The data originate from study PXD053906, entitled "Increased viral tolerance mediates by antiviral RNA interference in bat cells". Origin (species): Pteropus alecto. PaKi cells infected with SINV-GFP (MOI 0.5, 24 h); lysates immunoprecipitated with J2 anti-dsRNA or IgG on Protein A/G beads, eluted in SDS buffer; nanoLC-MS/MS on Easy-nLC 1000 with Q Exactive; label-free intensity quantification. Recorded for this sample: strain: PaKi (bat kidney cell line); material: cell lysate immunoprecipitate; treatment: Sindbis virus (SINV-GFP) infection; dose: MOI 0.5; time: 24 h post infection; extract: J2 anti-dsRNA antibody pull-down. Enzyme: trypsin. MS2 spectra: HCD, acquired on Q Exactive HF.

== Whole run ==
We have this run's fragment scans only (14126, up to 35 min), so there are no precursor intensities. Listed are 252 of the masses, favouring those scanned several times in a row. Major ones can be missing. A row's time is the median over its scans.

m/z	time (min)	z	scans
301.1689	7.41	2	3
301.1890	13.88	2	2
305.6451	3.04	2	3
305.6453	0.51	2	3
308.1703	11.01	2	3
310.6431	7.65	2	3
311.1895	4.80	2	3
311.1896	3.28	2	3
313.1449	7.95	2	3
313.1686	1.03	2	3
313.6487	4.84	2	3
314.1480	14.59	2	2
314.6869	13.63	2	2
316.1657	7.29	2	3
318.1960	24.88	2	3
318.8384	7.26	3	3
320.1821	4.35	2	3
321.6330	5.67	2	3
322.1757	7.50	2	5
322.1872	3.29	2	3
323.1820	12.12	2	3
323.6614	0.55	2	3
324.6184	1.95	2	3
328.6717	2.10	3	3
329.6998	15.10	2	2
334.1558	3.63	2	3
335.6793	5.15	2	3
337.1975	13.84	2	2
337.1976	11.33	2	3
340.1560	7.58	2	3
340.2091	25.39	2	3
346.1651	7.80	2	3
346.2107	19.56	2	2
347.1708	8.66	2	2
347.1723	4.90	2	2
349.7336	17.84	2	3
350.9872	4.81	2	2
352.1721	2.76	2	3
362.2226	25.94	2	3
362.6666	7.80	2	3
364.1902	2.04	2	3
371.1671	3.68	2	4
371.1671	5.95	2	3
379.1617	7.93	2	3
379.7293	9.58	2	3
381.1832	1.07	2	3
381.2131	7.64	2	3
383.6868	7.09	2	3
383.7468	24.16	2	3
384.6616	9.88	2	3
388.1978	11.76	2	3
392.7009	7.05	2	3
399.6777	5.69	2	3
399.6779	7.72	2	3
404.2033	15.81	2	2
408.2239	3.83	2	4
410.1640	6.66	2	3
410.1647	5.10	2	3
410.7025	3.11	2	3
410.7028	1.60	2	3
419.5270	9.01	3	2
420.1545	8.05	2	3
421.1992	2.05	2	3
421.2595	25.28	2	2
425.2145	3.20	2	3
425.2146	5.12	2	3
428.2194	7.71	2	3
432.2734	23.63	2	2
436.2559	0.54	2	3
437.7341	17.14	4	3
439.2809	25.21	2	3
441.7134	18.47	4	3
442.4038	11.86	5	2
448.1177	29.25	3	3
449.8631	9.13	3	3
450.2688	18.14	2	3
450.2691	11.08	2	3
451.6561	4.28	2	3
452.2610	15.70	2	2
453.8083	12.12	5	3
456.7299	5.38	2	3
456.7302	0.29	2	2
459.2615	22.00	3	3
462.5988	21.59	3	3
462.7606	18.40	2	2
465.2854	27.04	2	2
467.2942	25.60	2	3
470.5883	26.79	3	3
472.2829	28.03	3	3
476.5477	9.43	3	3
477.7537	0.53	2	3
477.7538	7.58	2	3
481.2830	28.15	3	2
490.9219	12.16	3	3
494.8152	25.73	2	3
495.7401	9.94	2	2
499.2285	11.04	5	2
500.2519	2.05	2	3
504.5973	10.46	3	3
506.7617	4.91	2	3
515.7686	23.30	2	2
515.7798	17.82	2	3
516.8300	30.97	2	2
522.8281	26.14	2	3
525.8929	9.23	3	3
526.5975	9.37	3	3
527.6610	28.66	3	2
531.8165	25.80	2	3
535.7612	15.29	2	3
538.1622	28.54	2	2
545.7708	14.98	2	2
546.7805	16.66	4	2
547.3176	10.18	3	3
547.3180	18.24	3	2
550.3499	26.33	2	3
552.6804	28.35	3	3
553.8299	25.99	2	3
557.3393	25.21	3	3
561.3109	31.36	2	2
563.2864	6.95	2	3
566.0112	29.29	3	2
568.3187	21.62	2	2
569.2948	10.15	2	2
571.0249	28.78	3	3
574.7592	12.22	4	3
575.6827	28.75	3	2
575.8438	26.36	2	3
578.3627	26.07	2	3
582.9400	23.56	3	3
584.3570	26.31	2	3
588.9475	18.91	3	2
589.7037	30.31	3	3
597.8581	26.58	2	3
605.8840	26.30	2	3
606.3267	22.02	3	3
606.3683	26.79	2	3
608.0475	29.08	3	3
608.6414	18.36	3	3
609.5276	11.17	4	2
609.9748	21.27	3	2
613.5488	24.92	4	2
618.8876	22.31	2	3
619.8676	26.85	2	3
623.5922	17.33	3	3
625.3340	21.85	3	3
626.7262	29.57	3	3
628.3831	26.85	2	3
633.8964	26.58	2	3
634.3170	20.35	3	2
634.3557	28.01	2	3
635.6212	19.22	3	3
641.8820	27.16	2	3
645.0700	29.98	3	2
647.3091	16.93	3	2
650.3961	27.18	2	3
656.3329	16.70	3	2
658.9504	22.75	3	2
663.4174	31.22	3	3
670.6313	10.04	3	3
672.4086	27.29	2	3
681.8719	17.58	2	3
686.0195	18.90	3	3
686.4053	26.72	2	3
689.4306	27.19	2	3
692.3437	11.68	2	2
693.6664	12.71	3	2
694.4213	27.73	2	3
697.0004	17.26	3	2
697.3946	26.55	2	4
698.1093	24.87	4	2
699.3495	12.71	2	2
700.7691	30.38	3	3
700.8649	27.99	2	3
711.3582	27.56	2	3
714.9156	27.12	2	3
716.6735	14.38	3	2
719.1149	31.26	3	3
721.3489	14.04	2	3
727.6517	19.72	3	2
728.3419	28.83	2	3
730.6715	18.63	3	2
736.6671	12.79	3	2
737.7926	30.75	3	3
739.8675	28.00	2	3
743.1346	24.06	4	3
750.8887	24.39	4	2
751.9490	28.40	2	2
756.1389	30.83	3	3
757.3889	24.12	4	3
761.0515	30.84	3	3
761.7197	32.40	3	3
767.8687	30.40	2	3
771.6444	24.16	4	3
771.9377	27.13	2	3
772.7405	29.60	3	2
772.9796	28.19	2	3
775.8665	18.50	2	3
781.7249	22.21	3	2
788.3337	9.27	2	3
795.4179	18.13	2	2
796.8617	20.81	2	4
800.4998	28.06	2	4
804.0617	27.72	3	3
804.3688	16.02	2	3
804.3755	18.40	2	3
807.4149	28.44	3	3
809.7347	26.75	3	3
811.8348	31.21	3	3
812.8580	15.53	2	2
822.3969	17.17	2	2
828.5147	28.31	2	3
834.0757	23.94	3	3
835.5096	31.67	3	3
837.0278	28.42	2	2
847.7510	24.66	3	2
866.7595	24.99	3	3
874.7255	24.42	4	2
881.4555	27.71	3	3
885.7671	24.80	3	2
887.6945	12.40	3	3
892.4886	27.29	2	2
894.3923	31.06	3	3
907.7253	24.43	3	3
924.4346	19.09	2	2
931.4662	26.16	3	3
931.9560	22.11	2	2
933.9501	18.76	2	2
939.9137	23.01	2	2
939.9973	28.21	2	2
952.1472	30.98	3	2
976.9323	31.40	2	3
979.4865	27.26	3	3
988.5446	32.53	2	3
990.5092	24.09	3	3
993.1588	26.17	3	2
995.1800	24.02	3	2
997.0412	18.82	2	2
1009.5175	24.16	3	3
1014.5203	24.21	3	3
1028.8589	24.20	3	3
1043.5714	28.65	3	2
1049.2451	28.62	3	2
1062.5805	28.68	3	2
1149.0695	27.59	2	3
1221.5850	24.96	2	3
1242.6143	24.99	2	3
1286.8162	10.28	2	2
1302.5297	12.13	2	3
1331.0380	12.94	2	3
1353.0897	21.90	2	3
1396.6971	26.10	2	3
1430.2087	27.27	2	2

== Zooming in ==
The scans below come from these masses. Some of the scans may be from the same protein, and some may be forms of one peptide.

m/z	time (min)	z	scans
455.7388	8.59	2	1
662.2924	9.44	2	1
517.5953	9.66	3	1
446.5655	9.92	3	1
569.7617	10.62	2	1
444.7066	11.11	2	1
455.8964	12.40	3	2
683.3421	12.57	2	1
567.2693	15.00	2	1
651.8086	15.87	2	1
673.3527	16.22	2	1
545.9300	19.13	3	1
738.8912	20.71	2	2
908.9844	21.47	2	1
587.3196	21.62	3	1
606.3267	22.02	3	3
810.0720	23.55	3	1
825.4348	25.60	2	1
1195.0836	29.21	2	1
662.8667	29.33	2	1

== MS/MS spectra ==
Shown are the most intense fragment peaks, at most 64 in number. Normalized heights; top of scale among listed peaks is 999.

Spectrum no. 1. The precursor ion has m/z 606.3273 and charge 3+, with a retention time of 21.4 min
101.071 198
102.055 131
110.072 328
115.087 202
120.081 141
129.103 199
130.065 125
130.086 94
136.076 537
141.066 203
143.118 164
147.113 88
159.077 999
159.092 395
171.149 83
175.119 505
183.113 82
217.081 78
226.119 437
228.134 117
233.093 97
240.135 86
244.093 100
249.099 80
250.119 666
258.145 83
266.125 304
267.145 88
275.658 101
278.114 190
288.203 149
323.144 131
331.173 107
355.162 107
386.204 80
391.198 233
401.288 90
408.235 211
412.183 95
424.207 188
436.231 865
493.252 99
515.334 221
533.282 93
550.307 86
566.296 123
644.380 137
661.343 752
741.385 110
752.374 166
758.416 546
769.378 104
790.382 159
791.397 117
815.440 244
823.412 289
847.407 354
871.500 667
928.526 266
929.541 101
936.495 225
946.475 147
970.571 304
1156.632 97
Possible peptides: {"HQGLPQE(cam)VLNENLLR": 0.75}
Protein: Alpha-S1-casein (CSN1S1, P02662, Bos taurus), a common contaminant, if the peptide is right
Annotation: 101.071 -> Q immonium, 102.055 -> E immonium, 110.072 -> H immonium, 175.119 -> y1, 226.119 -> int PQ, 228.134 -> int LN, 244.093 -> int NE, 249.099 -> b2-17, 266.125 -> b2, 267.145 -> b5^2+, 288.203 -> y2, 323.144 -> b3, 331.173 -> b6^2+, 401.288 -> y3, 408.235 -> a4, 412.183 -> int PQE(cam), 424.207 -> b7^2+, 436.231 -> b4, 515.334 -> y4, 533.282 -> b5, 644.380 -> y5, 661.343 -> b6, 741.385 -> y6-17, 758.416 -> y6, 847.407 -> b7, 871.500 -> y7, 946.475 -> b8, 970.571 -> y8, 1156.632 -> y9

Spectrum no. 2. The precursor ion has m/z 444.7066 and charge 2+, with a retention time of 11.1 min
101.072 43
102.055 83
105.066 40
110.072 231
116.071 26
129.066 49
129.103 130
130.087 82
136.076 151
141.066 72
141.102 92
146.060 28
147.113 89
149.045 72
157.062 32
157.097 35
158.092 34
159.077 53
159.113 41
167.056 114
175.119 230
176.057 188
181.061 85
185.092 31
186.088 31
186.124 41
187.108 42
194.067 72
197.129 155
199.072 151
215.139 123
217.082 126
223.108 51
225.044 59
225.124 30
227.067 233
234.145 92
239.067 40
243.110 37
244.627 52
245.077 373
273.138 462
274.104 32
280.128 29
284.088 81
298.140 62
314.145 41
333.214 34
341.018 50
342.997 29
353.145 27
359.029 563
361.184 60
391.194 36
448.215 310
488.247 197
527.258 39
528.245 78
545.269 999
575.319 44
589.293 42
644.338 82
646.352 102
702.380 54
Possible peptides: {"EDVPSE(cam)R": 0.90}
Protein: Alpha-S1-casein (CSN1S1, P02662, Bos taurus), a common contaminant
Annotation: 102.055 -> a1, 157.097 -> int PS-28, 158.092 -> y1-17, 175.119 -> y1, 185.092 -> int PS, 197.129 -> int VP, 217.082 -> a2, 227.067 -> b2-18, 245.077 -> b2, 273.138 -> y4^2+, 274.104 -> int SE(cam), 361.184 -> y2, 448.215 -> y3, 527.258 -> y4-18, 528.245 -> y4-17, 545.269 -> y4, 644.338 -> y5

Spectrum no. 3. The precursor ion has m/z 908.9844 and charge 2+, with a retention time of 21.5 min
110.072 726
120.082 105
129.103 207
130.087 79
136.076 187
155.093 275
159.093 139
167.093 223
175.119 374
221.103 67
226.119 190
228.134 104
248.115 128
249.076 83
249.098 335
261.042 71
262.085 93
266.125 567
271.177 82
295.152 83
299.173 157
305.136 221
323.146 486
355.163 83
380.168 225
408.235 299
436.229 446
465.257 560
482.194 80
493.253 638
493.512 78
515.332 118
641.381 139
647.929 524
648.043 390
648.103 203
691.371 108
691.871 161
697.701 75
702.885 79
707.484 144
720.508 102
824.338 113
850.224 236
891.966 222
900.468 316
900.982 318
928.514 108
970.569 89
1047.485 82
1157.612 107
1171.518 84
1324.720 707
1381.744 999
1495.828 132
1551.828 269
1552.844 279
Possible peptides: {"HQGLPQE(cam)VLNENLLR": 0.30, "HQGLPQEVLNE(cam)NLLR": 0.10}
The site of the modification is ambiguous.
Protein: Alpha-S1-casein (CSN1S1, P02662, Bos taurus), a common contaminant, if the peptide is right
Annotation for the leading candidate: 110.072 -> H immonium, 175.119 -> y1, 248.115 -> b2-18, 249.098 -> b2-17, 266.125 -> b2, 271.177 -> y2-17, 295.152 -> a3, 299.173 -> int QGL, 305.136 -> b3-18, 323.146 -> b3, 408.235 -> a4, 436.229 -> b4, 515.332 -> y4, 691.371 -> y11^2+, 691.871 -> y11^2+ isotope, 900.468 -> precursor-17^2+, 970.569 -> y8, 1381.744 -> y11

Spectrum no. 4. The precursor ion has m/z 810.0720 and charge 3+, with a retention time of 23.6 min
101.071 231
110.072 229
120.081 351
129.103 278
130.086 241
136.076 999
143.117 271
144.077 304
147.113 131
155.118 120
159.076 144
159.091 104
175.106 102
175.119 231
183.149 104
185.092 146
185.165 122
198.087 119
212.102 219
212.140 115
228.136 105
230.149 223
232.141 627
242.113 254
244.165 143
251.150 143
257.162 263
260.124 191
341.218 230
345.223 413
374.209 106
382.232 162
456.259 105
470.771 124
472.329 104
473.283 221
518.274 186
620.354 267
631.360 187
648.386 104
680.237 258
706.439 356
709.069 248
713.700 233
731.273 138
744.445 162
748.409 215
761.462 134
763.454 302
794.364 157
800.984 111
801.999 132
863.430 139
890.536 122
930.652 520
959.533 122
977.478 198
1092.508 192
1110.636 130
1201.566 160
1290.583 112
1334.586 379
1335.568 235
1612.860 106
Possible peptides: {"QGVLHLLQSVNM(ox)DNDQFQLGR": 0.99}
Protein: Myosin-Ie (PAL_GLEAN10023423, L5K239)
Annotation: 101.071 -> a1, 110.072 -> H immonium, 120.081 -> F immonium, 175.119 -> y1, 232.141 -> y2, 257.162 -> a3, 345.223 -> y3, 456.259 -> y4-17, 473.283 -> y4, 518.274 -> b5-17, 620.354 -> y5, 631.360 -> b6-17, 648.386 -> b6, 744.445 -> b7-17, 748.409 -> y6, 761.462 -> b7, 863.430 -> y7, 959.533 -> b9-17, 977.478 -> y8, 1092.508 -> y9, 1335.568 -> y11-18

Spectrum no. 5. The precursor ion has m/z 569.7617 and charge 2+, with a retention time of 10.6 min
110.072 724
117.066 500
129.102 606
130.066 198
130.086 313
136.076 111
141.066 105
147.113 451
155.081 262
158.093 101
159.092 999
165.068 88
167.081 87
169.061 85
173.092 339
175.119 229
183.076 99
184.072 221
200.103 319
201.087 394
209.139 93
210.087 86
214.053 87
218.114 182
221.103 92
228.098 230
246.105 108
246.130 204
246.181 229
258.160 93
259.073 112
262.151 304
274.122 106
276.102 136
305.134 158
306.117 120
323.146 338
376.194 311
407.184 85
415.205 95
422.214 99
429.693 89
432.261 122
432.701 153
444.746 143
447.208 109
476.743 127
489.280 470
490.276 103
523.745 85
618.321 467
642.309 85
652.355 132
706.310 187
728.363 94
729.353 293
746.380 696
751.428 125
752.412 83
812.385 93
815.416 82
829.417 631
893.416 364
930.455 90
Possible peptides: {"(cam)-STM(ox)QELNSR": 0.65}
Protein: Keratin, type I cytoskeletal 9 (KRT9, P35527, Homo sapiens) (or a close relative), a common contaminant, if the peptide is right
Annotation: 117.066 -> a1, 158.093 -> y1-17, 175.119 -> y1, 218.114 -> a2, 228.098 -> b2-18, 262.151 -> y2, 376.194 -> y3, 447.208 -> y7^2+, 489.280 -> y4, 618.321 -> y5, 728.363 -> y6-18, 729.353 -> y6-17, 746.380 -> y6, 829.417 -> y7-64, 893.416 -> y7

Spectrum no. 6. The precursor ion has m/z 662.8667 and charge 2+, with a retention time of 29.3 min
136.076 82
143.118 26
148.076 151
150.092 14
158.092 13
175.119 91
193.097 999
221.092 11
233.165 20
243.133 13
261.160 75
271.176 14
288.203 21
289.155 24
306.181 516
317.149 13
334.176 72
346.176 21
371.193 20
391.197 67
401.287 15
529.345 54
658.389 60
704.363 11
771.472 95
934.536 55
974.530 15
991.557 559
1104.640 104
Possible peptides: {"(cam)-YLGYLEQLLR": 0.80}
Protein: Alpha-S1-casein (CSN1S1, P02662, Bos taurus), a common contaminant, if the peptide is right
Annotation: 136.076 -> Y immonium, 158.092 -> y1-17, 175.119 -> y1, 193.097 -> a1, 221.092 -> b1, 243.133 -> int LE, 271.176 -> y2-17, 288.203 -> y2, 306.181 -> a2, 334.176 -> b2, 371.193 -> int LEQ, 391.197 -> b3, 401.287 -> y3, 529.345 -> y4, 658.389 -> y5, 771.472 -> y6, 934.536 -> y7, 974.530 -> y8-17, 991.557 -> y8, 1104.640 -> y9

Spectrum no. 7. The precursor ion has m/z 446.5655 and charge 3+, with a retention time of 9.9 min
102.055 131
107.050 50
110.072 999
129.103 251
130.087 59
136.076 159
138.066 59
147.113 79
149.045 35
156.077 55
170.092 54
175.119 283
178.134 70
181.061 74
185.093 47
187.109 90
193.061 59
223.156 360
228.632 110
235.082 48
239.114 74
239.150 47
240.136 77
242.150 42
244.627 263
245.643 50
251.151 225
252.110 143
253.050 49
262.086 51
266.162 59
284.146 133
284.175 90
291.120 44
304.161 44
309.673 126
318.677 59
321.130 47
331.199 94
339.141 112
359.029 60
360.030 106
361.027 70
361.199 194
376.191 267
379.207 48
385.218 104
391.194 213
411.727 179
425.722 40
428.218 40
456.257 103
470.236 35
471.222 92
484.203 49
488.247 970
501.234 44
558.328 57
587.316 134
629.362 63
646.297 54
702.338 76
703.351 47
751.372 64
Possible peptides: {"HIQKEDVPSER": 0.99}
Protein: Alpha-S1-casein (CSN1S1, P02662, Bos taurus), a common contaminant
Annotation: 102.055 -> E immonium, 110.072 -> H immonium, 175.119 -> y1, 185.093 -> int PS, 223.156 -> a2, 242.150 -> int IQ, 244.627 -> y4^2+, 245.643 -> b4-17^2+, 251.151 -> b2, 304.161 -> y2, 309.673 -> b5-18^2+, 318.677 -> b5^2+, 361.199 -> b3-18, 376.191 -> b6^2+, 379.207 -> b3, 391.194 -> y3, 425.722 -> b7^2+, 470.236 -> y4-18, 471.222 -> y4-17, 488.247 -> y4, 501.234 -> int QKED, 587.316 -> y5, 702.338 -> y6, 751.372 -> b6

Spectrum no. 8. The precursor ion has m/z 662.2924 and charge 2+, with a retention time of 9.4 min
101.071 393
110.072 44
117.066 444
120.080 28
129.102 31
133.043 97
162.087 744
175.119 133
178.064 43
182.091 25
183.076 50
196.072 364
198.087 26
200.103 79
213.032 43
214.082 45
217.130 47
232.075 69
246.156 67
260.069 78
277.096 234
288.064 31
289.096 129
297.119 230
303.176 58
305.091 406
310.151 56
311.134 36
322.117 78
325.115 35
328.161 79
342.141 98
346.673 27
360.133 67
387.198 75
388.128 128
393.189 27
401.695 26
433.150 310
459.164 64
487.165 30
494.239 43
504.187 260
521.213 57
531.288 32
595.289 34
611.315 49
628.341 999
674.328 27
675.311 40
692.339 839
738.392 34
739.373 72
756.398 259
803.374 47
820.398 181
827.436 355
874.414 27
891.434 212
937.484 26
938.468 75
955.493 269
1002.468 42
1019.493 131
Possible peptides: {"(cam)-SC(cam)QAQPTTM(ox)AR": 0.85}
Protein: Kappa-casein (CSN3, P02668, Bos taurus), a common contaminant
Annotation: 101.071 -> Q immonium, 117.066 -> a1, 133.043 -> C(cam) immonium, 175.119 -> y1, 246.156 -> y2, 277.096 -> a2, 305.091 -> b2, 328.161 -> int QAQ, 346.673 -> y6^2+, 360.133 -> int C(cam)QA, 393.189 -> y3, 401.695 -> y7-18^2+, 433.150 -> b3, 487.165 -> b4-17, 494.239 -> y4, 504.187 -> b4, 531.288 -> y5-64, 595.289 -> y5, 628.341 -> y6-64, 674.328 -> y6-18, 675.311 -> y6-17, 692.339 -> y6, 756.398 -> y7-64, 803.374 -> y7-17, 820.398 -> y7, 827.436 -> y8-64, 874.414 -> y8-17, 891.434 -> y8, 955.493 -> y9-64, 1002.468 -> y9-17, 1019.493 -> y9

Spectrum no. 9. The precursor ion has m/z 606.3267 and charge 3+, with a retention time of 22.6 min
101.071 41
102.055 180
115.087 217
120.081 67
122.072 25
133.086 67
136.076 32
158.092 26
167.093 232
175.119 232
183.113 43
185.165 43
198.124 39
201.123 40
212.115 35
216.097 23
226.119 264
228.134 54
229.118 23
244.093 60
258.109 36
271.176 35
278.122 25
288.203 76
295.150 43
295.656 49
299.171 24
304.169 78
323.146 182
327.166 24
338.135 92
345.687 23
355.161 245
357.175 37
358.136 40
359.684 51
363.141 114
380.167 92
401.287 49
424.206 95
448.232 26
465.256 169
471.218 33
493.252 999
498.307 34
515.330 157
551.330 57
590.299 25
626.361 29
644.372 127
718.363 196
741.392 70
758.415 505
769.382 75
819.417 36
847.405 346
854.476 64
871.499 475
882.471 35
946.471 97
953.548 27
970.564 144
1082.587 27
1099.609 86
Possible peptides: {"(cam)-HQGLPQEVLNENLLR": 0.40, "H(cam)QGLPQEVLNENLLR": 0.35}
The site of the modification is ambiguous.
Protein: Alpha-S1-casein (CSN1S1, P02662, Bos taurus), a common contaminant, if the peptide is right
Annotation for the leading candidate: 101.071 -> Q immonium, 102.055 -> E immonium, 158.092 -> y1-17, 167.093 -> a1, 175.119 -> y1, 198.124 -> int PQ-28, 201.123 -> int EV-28, 216.097 -> int NE-28, 226.119 -> int PQ, 228.134 -> int LN, 229.118 -> int EV, 244.093 -> int NE, 258.109 -> int QE, 271.176 -> y2-17, 288.203 -> y2, 295.150 -> a2, 295.656 -> b5^2+, 299.171 -> int QGL, 323.146 -> b2, 355.161 -> int PQE, 357.175 -> int QEV, 358.136 -> int NEN, 359.684 -> b6^2+, 363.141 -> b3-17, 380.167 -> b3, 401.287 -> y3, 424.206 -> b7^2+, 465.256 -> a4, 471.218 -> int LNEN, 493.252 -> b4, 498.307 -> y4-17, 515.330 -> y4, 590.299 -> b5, 626.361 -> y5-18, 644.372 -> y5, 718.363 -> b6, 741.392 -> y6-17, 758.415 -> y6, 847.405 -> b7, 854.476 -> y7-17, 871.499 -> y7, 946.471 -> b8, 953.548 -> y8-17, 970.564 -> y8, 1082.587 -> y9-17, 1099.609 -> y9

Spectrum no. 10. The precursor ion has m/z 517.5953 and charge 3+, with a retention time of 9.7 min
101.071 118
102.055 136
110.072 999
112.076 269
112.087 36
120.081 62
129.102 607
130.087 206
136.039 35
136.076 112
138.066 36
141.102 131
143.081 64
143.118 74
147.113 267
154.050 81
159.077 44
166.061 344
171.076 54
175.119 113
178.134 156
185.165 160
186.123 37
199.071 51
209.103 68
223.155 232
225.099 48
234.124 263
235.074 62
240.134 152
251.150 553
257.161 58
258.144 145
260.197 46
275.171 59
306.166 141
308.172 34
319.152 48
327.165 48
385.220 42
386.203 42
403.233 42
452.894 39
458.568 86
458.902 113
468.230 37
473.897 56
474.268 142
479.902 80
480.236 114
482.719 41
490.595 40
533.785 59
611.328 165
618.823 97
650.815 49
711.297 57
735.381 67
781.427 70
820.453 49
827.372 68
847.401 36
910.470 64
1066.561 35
Possible peptides: {"LHSM(ox)K(fo)EGIHAQQK": 0.85}
Protein: Alpha-S1-casein (CSN1S1, P02662, Bos taurus), a common contaminant
Annotation: 101.071 -> Q immonium, 102.055 -> E immonium, 110.072 -> H immonium, 129.102 -> y1-18, 130.087 -> y1-17, 147.113 -> y1, 209.103 -> int HA, 223.155 -> a2, 225.099 -> int HS, 235.074 -> int SM(ox), 251.150 -> b2, 257.161 -> y2-18, 258.144 -> y2-17, 275.171 -> y2, 306.166 -> y5^2+, 308.172 -> int GIH, 385.220 -> y3-18, 386.203 -> y3-17, 403.233 -> y3, 474.268 -> y4, 479.902 -> y12^3+, 480.236 -> y12^3+ isotope, 533.785 -> y9^2+, 611.328 -> y5, 618.823 -> y11-64^2+, 650.815 -> y11^2+, 781.427 -> y7, 827.372 -> b7, 910.470 -> y8, 1066.561 -> y9

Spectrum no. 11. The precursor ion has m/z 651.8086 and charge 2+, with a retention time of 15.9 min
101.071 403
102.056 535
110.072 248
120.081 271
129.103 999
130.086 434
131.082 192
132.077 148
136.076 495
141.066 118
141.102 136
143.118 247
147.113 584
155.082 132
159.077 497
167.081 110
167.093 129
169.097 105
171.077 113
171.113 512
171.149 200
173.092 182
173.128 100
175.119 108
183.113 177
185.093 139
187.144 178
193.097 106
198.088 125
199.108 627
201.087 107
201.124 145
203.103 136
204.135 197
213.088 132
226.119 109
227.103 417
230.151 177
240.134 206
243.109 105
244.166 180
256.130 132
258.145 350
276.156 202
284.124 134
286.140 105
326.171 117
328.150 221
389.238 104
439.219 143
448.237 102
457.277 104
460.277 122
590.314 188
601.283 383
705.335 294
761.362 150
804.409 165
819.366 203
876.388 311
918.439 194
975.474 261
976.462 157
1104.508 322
Possible peptides: {"TPEVDDE(cam)ALEK": 0.50, "TPEVDD(cam)EALEK": 0.25}
The site of the modification is ambiguous.
Protein: Beta-lactoglobulin (LGB, P02754, Bos taurus), a common contaminant, if the peptide is right
Annotation for the leading candidate: 102.056 -> E immonium, 129.103 -> y1-18, 130.086 -> y1-17, 147.113 -> y1, 171.113 -> a2, 199.108 -> b2, 258.145 -> y2-18, 276.156 -> y2, 326.171 -> int PEV, 328.150 -> b3, 389.238 -> y3, 460.277 -> y4, 601.283 -> y10^2+, 761.362 -> y6, 876.388 -> y7, 975.474 -> y8, 1104.508 -> y9

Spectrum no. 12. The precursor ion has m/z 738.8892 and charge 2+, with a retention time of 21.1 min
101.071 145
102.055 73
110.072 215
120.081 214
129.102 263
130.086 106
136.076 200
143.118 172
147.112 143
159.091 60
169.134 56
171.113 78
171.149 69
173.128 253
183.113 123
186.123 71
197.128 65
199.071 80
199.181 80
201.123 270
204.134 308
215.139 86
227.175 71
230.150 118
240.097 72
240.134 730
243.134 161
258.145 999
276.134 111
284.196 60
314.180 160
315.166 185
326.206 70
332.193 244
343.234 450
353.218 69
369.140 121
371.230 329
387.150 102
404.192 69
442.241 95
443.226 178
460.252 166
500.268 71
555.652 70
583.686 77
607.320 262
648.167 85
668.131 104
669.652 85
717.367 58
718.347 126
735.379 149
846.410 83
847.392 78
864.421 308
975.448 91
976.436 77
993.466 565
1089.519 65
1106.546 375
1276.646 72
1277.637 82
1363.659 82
Possible peptides: {"ISGLLEEQFQQGK": 0.99}
Protein: 40S ribosomal protein S8 (PAL_GLEAN10003135, L5KPL3)
Annotation: 101.071 -> Q immonium, 102.055 -> E immonium, 120.081 -> F immonium, 129.102 -> y1-18, 130.086 -> y1-17, 143.118 -> int GL-28, 147.112 -> y1, 171.113 -> int GL, 173.128 -> a2, 183.113 -> b2-18, 186.123 -> y2-18, 199.181 -> int LL-28, 201.123 -> b2, 204.134 -> y2, 215.139 -> int LE-28, 227.175 -> int LL, 230.150 -> a3, 240.134 -> b3-18, 243.134 -> int LE, 258.145 -> b3, 276.134 -> int QF, 284.196 -> int GLL, 314.180 -> y3-18, 315.166 -> y3-17, 332.193 -> y3, 343.234 -> a4, 353.218 -> b4-18, 369.140 -> int EEQ-18, 371.230 -> b4, 387.150 -> int EEQ, 404.192 -> int QFQ, 442.241 -> y4-18, 443.226 -> y4-17, 460.252 -> y4, 607.320 -> y5, 718.347 -> y6-17, 735.379 -> y6, 846.410 -> y7-18, 847.392 -> y7-17, 864.421 -> y7, 975.448 -> y8-18, 976.436 -> y8-17, 993.466 -> y8, 1089.519 -> y9-17, 1106.546 -> y9, 1276.646 -> y11

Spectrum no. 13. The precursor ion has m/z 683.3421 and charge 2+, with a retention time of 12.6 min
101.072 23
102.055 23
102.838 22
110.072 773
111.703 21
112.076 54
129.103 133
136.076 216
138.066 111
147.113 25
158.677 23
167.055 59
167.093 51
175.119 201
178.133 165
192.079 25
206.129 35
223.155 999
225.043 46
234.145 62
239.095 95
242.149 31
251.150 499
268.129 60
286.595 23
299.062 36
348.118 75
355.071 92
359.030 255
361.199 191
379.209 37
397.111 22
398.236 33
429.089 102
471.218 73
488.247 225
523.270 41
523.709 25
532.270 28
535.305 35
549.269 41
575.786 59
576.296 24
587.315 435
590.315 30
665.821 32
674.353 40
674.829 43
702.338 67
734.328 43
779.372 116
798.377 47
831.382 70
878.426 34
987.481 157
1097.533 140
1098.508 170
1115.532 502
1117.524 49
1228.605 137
Relative to scan 7, the neutral mass is about 27.99 Da heavier. Recurring here: scan 7's b2, b3, y1, y4, y5 and y6. Moved by the same mass: that scan's b6 to 779.372.
Possible peptides: {"HIQK(fo)EDVPSER": 0.90}
Protein: Alpha-S1-casein (CSN1S1, P02662, Bos taurus), a common contaminant
Annotation: 101.072 -> Q immonium, 102.055 -> E immonium, 110.072 -> H immonium, 175.119 -> y1, 223.155 -> a2, 242.149 -> int IQ, 251.150 -> b2, 361.199 -> b3-18, 379.209 -> b3, 398.236 -> int IQK(fo), 471.218 -> y4-17, 488.247 -> y4, 535.305 -> b4, 549.269 -> y9-18^2+, 587.315 -> y5, 674.829 -> precursor-17^2+, 702.338 -> y6, 779.372 -> b6, 831.382 -> y7, 878.426 -> b7, 987.481 -> y8, 1097.533 -> y9-18, 1098.508 -> y9-17, 1115.532 -> y9, 1228.605 -> y10

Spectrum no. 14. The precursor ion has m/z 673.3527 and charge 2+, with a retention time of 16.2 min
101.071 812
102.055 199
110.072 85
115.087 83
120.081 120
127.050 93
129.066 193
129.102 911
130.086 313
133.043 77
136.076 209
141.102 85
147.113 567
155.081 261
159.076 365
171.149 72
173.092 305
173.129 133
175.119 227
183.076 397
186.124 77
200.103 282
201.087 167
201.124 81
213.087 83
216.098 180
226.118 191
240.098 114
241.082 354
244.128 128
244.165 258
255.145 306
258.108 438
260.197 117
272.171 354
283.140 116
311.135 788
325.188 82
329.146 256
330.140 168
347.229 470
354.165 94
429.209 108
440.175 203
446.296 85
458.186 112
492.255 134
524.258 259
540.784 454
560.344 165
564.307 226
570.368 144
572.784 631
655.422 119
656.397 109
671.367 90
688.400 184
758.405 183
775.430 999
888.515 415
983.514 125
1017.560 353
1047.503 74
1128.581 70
Possible peptides: {"EAQELSQNVSIK": 0.99}
Protein: Nucleolar RNA helicase 2 (PAL_GLEAN10020553, L5KDF5)
Annotation: 101.071 -> Q immonium, 102.055 -> a1, 129.102 -> y1-18, 130.086 -> y1-17, 147.113 -> y1, 173.092 -> a2, 173.129 -> int LS-28, 183.076 -> b2-18, 200.103 -> int AQ, 201.087 -> b2, 201.124 -> int LS, 216.098 -> int SQ, 240.098 -> int QE-18, 258.108 -> int QE, 260.197 -> y2, 311.135 -> b3-18, 329.146 -> b3, 330.140 -> int SQN, 347.229 -> y3, 429.209 -> int SQNV, 440.175 -> b4-18, 446.296 -> y4, 458.186 -> b4, 560.344 -> y5, 564.307 -> y10-18^2+, 671.367 -> y6-17, 688.400 -> y6, 758.405 -> y7-17, 775.430 -> y7, 888.515 -> y8, 1017.560 -> y9, 1128.581 -> y10-17

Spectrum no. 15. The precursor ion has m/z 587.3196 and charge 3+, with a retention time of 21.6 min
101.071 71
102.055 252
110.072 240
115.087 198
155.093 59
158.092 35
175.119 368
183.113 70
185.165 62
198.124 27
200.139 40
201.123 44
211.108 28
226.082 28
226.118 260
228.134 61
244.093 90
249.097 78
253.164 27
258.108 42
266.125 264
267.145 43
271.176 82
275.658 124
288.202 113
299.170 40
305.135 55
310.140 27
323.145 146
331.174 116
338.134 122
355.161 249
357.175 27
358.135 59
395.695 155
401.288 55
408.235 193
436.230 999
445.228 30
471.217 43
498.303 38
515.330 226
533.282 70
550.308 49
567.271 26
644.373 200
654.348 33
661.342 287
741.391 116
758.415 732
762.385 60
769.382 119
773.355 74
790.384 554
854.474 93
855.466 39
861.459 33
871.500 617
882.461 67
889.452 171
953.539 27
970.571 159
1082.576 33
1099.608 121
Possible peptides: {"HQGLPQEVLNENLLR": 0.99}
Protein: Alpha-S1-casein (CSN1S1, P02662, Bos taurus), a common contaminant
Annotation: 101.071 -> Q immonium, 102.055 -> E immonium, 110.072 -> H immonium, 158.092 -> y1-17, 175.119 -> y1, 198.124 -> int PQ-28, 200.139 -> int LN-28, 226.082 -> int NE-18, 226.118 -> int PQ, 228.134 -> int LN, 244.093 -> int NE, 249.097 -> b2-17, 258.108 -> int QE, 266.125 -> b2, 267.145 -> b5^2+, 271.176 -> y2-17, 288.202 -> y2, 299.170 -> int QGL, 305.135 -> b3-18, 323.145 -> b3, 331.174 -> b6^2+, 355.161 -> int PQE, 357.175 -> int QEV, 358.135 -> int NEN, 395.695 -> b7^2+, 401.288 -> y3, 408.235 -> a4, 436.230 -> b4, 445.228 -> b8^2+, 471.217 -> int LNEN, 498.303 -> y4-17, 515.330 -> y4, 533.282 -> b5, 550.308 -> y9^2+, 644.373 -> y5, 654.348 -> y11-17^2+, 661.342 -> b6, 741.391 -> y6-17, 758.415 -> y6, 762.385 -> a7, 773.355 -> b7-17, 790.384 -> b7, 854.474 -> y7-17, 861.459 -> a8, 871.500 -> y7, 889.452 -> b8, 953.539 -> y8-17, 970.571 -> y8, 1082.576 -> y9-17, 1099.608 -> y9

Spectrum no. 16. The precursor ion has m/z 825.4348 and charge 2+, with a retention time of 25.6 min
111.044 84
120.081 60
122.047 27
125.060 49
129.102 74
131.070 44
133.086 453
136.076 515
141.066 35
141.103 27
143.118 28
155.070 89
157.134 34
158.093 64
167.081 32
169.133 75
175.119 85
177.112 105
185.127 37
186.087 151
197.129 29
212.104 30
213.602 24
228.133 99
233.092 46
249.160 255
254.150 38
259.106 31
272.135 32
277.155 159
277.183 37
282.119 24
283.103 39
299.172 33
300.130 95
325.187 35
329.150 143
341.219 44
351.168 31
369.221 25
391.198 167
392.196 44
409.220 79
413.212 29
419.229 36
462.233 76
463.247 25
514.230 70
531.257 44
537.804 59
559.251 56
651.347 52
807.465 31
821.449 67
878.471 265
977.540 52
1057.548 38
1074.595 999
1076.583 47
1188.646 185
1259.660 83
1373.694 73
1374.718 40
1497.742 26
Possible peptides: {"YLNANPVGGLLEYAR": 0.99}
Protein: Double-stranded RNA-specific adenosine deaminase (PAL_GLEAN10005451, L5JUV0)
Annotation: 136.076 -> Y immonium, 158.093 -> y1-17, 169.133 -> int PV-28, 175.119 -> y1, 186.087 -> int NA, 197.129 -> int PV, 212.104 -> int NP, 228.133 -> int LN, 249.160 -> a2, 254.150 -> int PVG, 277.155 -> b2, 299.172 -> int LNA, 300.130 -> int NAN, 341.219 -> int GGLL, 391.198 -> b3, 392.196 -> y3-17, 409.220 -> y3, 413.212 -> int LNAN, 462.233 -> b4, 537.804 -> y10^2+, 559.251 -> b5-17, 651.347 -> y5, 821.449 -> y7, 878.471 -> y8, 977.540 -> y9, 1074.595 -> y10, 1188.646 -> y11, 1259.660 -> y12

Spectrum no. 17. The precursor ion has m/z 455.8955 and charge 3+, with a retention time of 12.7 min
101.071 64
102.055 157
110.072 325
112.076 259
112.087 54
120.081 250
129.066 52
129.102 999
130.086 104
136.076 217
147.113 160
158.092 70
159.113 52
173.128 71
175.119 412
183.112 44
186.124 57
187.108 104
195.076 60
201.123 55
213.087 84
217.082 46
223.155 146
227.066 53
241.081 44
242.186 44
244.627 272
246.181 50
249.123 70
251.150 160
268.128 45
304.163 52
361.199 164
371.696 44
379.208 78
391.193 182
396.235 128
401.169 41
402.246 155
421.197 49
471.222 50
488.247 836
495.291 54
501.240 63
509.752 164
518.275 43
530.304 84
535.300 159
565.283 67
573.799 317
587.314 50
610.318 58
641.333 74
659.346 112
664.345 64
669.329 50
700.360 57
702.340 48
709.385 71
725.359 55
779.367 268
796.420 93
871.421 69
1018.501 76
The same neutral mass as scan 13, at another charge and at about the same time. The peaks in common include that scan's b2, b3, b4, b6, y1, y4, y5 and y6.
Possible peptides: {"HIQK(fo)EDVPSER": 0.90}
Protein: Alpha-S1-casein (CSN1S1, P02662, Bos taurus), a common contaminant
Annotation: 101.071 -> Q immonium, 102.055 -> E immonium, 110.072 -> H immonium, 112.087 -> R-17 immonium, 158.092 -> y1-17, 175.119 -> y1, 223.155 -> a2, 244.627 -> y4^2+, 251.150 -> b2, 304.163 -> y2, 361.199 -> b3-18, 379.208 -> b3, 391.193 -> y3, 401.169 -> int K(fo)ED, 471.222 -> y4-17, 488.247 -> y4, 518.275 -> b4-17, 535.300 -> b4, 587.314 -> y5, 664.345 -> b5, 702.340 -> y6, 779.367 -> b6

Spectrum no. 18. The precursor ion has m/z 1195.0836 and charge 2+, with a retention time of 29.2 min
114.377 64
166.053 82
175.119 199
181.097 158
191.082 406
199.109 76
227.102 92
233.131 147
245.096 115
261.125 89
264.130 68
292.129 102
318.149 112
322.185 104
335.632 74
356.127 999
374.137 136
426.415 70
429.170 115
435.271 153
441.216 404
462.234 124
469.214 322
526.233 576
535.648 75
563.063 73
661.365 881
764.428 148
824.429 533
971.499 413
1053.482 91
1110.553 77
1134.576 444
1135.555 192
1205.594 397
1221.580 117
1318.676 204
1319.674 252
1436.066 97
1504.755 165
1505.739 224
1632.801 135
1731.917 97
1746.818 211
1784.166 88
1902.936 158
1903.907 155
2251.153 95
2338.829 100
Possible peptides: {"EPM(ox)IGVNQE(cam)LAYFYPELFR": 0.90}
Protein: Alpha-S1-casein (CSN1S1, P02662, Bos taurus), a common contaminant
Annotation: 175.119 -> y1, 199.109 -> a2, 227.102 -> b2, 233.131 -> int M(ox)I-28, 245.096 -> int PM(ox), 261.125 -> int M(ox)I, 318.149 -> int M(ox)IG, 322.185 -> y2, 356.127 -> b3-18, 374.137 -> b3, 429.170 -> int NQE(cam), 435.271 -> y3, 469.214 -> b4-18, 526.233 -> b5-18, 661.365 -> y5, 824.429 -> y6, 971.499 -> y7, 1205.594 -> y9, 1318.676 -> y10, 1319.674 -> y10 isotope, 1504.755 -> y11, 1632.801 -> y12, 1902.936 -> y15

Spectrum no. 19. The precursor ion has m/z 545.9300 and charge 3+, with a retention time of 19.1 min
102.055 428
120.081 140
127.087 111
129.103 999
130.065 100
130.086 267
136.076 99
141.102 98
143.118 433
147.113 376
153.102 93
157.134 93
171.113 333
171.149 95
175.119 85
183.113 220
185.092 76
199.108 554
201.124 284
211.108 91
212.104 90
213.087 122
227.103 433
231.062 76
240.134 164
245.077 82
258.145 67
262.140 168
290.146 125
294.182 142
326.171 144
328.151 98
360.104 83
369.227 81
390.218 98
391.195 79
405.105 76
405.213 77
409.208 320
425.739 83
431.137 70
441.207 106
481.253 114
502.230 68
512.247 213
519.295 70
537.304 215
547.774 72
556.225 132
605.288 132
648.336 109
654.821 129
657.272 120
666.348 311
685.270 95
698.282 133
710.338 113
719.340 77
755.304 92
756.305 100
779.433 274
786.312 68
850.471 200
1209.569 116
Possible peptides: {"TPEVDDEALEKFDK": 0.99}
Protein: Beta-lactoglobulin (LGB, P02754, Bos taurus), a common contaminant
Annotation: 102.055 -> E immonium, 120.081 -> F immonium, 129.103 -> y1-18, 130.086 -> y1-17, 147.113 -> y1, 171.113 -> a2, 199.108 -> b2, 227.103 -> int PE, 231.062 -> int DD, 240.134 -> int EK-18, 245.077 -> int DE, 258.145 -> int EK, 262.140 -> y2, 326.171 -> int PEV, 328.151 -> b3, 360.104 -> int DDE, 390.218 -> y6^2+, 391.195 -> y3-18, 405.213 -> int EKF, 409.208 -> y3, 425.739 -> y7^2+, 481.253 -> y8-18^2+, 512.247 -> y13^3+, 519.295 -> y4-18, 537.304 -> y4, 547.774 -> y9^2+, 556.225 -> int PEVDD, 605.288 -> y10^2+, 648.336 -> y5-18, 654.821 -> y11^2+, 657.272 -> b6, 666.348 -> y5, 685.270 -> int PEVDDE, 710.338 -> y12-18^2+, 719.340 -> y12^2+, 779.433 -> y6, 786.312 -> b7, 850.471 -> y7, 1209.569 -> y10

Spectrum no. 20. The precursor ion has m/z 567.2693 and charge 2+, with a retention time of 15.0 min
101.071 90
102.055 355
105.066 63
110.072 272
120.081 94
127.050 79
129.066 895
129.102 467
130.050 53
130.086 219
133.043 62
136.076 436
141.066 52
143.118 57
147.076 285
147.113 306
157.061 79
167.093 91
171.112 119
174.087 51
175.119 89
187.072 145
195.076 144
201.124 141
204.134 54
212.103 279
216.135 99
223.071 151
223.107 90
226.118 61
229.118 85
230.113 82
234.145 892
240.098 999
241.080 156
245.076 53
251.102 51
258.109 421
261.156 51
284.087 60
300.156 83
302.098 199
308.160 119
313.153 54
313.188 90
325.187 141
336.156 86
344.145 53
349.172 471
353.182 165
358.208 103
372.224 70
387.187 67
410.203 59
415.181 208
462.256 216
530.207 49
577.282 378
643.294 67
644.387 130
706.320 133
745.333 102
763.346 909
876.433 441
Possible peptides: {"EQLGEDIDSK": 0.99}
Protein: Nucleolar RNA helicase 2 (PAL_GLEAN10020553, L5KDF5)
Annotation: 101.071 -> Q immonium, 102.055 -> a1, 129.102 -> y1-18, 130.086 -> y1-17, 143.118 -> int LG-28, 147.113 -> y1, 171.112 -> int LG, 187.072 -> int GE, 201.124 -> int DI-28, 216.135 -> y2-18, 229.118 -> int DI, 230.113 -> a2, 234.145 -> y2, 240.098 -> b2-18, 241.080 -> b2-17, 245.076 -> int ED, 258.109 -> b2, 284.087 -> int GED-18, 300.156 -> int LGE, 302.098 -> int GED, 344.145 -> int DID, 349.172 -> y3, 353.182 -> b3-18, 410.203 -> b4-18, 415.181 -> int LGED, 462.256 -> y4, 577.282 -> y5, 706.320 -> y6, 745.333 -> y7-18, 763.346 -> y7, 876.433 -> y8

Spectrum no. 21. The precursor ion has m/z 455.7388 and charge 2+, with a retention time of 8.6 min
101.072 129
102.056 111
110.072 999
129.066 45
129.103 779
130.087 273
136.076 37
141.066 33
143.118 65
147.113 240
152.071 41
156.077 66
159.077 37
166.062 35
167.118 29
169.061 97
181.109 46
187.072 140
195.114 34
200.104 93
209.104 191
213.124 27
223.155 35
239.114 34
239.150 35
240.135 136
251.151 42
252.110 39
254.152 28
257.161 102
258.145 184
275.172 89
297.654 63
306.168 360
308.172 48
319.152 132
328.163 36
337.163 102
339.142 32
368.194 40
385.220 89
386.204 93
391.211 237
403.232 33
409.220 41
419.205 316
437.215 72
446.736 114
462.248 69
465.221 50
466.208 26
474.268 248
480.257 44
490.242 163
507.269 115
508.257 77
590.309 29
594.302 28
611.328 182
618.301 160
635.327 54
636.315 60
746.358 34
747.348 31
Relative to scan 10, this peptide measures about 640.30 Da lighter. The peaks in common include scan 10's y1, y2, y3, y4, y5 and y5^2+. Moved by the same mass: scan 10's b7 to 187.072 (b2 here).
Possible peptides: {"EGIHAQQK": 0.99}
Protein: Alpha-S1-casein (CSN1S1, P02662, Bos taurus), a common contaminant
Annotation: 101.072 -> Q immonium, 102.056 -> a1, 110.072 -> H immonium, 129.103 -> y1-18, 130.087 -> y1-17, 147.113 -> y1, 159.077 -> a2, 169.061 -> b2-18, 181.109 -> int HA-28, 187.072 -> b2, 200.104 -> int AQ, 209.104 -> int HA, 223.155 -> int IH-28, 251.151 -> int IH, 257.161 -> y2-18, 258.145 -> y2-17, 275.172 -> y2, 297.654 -> y5-17^2+, 306.168 -> y5^2+, 308.172 -> int GIH, 328.163 -> int AQQ, 337.163 -> int HAQ, 385.220 -> y3-18, 386.204 -> y3-17, 403.232 -> y3, 409.220 -> a4, 419.205 -> b4-18, 437.215 -> b4, 446.736 -> precursor-18^2+, 465.221 -> int HAQQ, 474.268 -> y4, 480.257 -> a5, 490.242 -> b5-18, 508.257 -> b5, 594.302 -> y5-17, 611.328 -> y5, 618.301 -> b6-18, 636.315 -> b6, 746.358 -> b7-18, 747.348 -> b7-17

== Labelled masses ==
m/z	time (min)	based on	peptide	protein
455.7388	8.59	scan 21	EGIHAQQK	CSN1S1 of Bos taurus, a contaminant
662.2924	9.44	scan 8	(cam)-SC(cam)QAQPTTM(ox)AR	CSN3 of Bos taurus, a contaminant
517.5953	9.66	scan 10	LHSM(ox)K(fo)EGIHAQQK	CSN1S1 of Bos taurus, a contaminant
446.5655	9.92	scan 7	HIQKEDVPSER	CSN1S1 of Bos taurus, a contaminant
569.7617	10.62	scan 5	(cam)-STM(ox)QELNSR (uncertain)	KRT9 of Homo sapiens (or a close relative), a contaminant, if the peptide is right
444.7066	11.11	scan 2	EDVPSE(cam)R	CSN1S1 of Bos taurus, a contaminant
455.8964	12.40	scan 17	HIQK(fo)EDVPSER	CSN1S1 of Bos taurus, a contaminant
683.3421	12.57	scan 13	HIQK(fo)EDVPSER	CSN1S1 of Bos taurus, a contaminant
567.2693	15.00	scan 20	EQLGEDIDSK	Nucleolar RNA helicase 2 (L5KDF5)
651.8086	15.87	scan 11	TPEVDDE(cam)ALEK (only a guess)	LGB of Bos taurus, a contaminant, if the peptide is right
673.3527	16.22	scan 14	EAQELSQNVSIK	Nucleolar RNA helicase 2 (L5KDF5)
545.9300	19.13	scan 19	TPEVDDEALEKFDK	LGB of Bos taurus, a contaminant
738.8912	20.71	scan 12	ISGLLEEQFQQGK	40S ribosomal protein S8 (L5KPL3)
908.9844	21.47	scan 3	HQGLPQE(cam)VLNENLLR (only a guess)	CSN1S1 of Bos taurus, a contaminant, if the peptide is right
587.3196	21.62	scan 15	HQGLPQEVLNENLLR	CSN1S1 of Bos taurus, a contaminant
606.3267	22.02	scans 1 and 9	HQGLPQE(cam)VLNENLLR (uncertain)	CSN1S1 of Bos taurus, a contaminant, if the peptide is right
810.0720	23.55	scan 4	QGVLHLLQSVNM(ox)DNDQFQLGR	Myosin-Ie (L5K239)
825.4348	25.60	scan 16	YLNANPVGGLLEYAR	Double-stranded RNA-specific adenosine deaminase (L5JUV0)
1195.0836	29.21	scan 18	EPM(ox)IGVNQE(cam)LAYFYPELFR	CSN1S1 of Bos taurus, a contaminant
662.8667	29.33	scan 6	(cam)-YLGYLEQLLR (uncertain)	CSN1S1 of Bos taurus, a contaminant, if the peptide is right

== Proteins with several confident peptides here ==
- Scans 2, 7, 10, 13, 15, 17, 18 and 21: 6 peptides of Alpha-S1-casein (CSN1S1, P02662, Bos taurus), a common contaminant. These scans cover residues 23-37, 95-105 and 135-166 of its 214 residues. Scans 1, 3, 6 and 9 may belong here too.
- Scans 14 and 20: 2 peptides of Nucleolar RNA helicase 2 (PAL_GLEAN10020553, L5KDF5). These scans cover residues 451-462 and 660-669 of its 784 residues.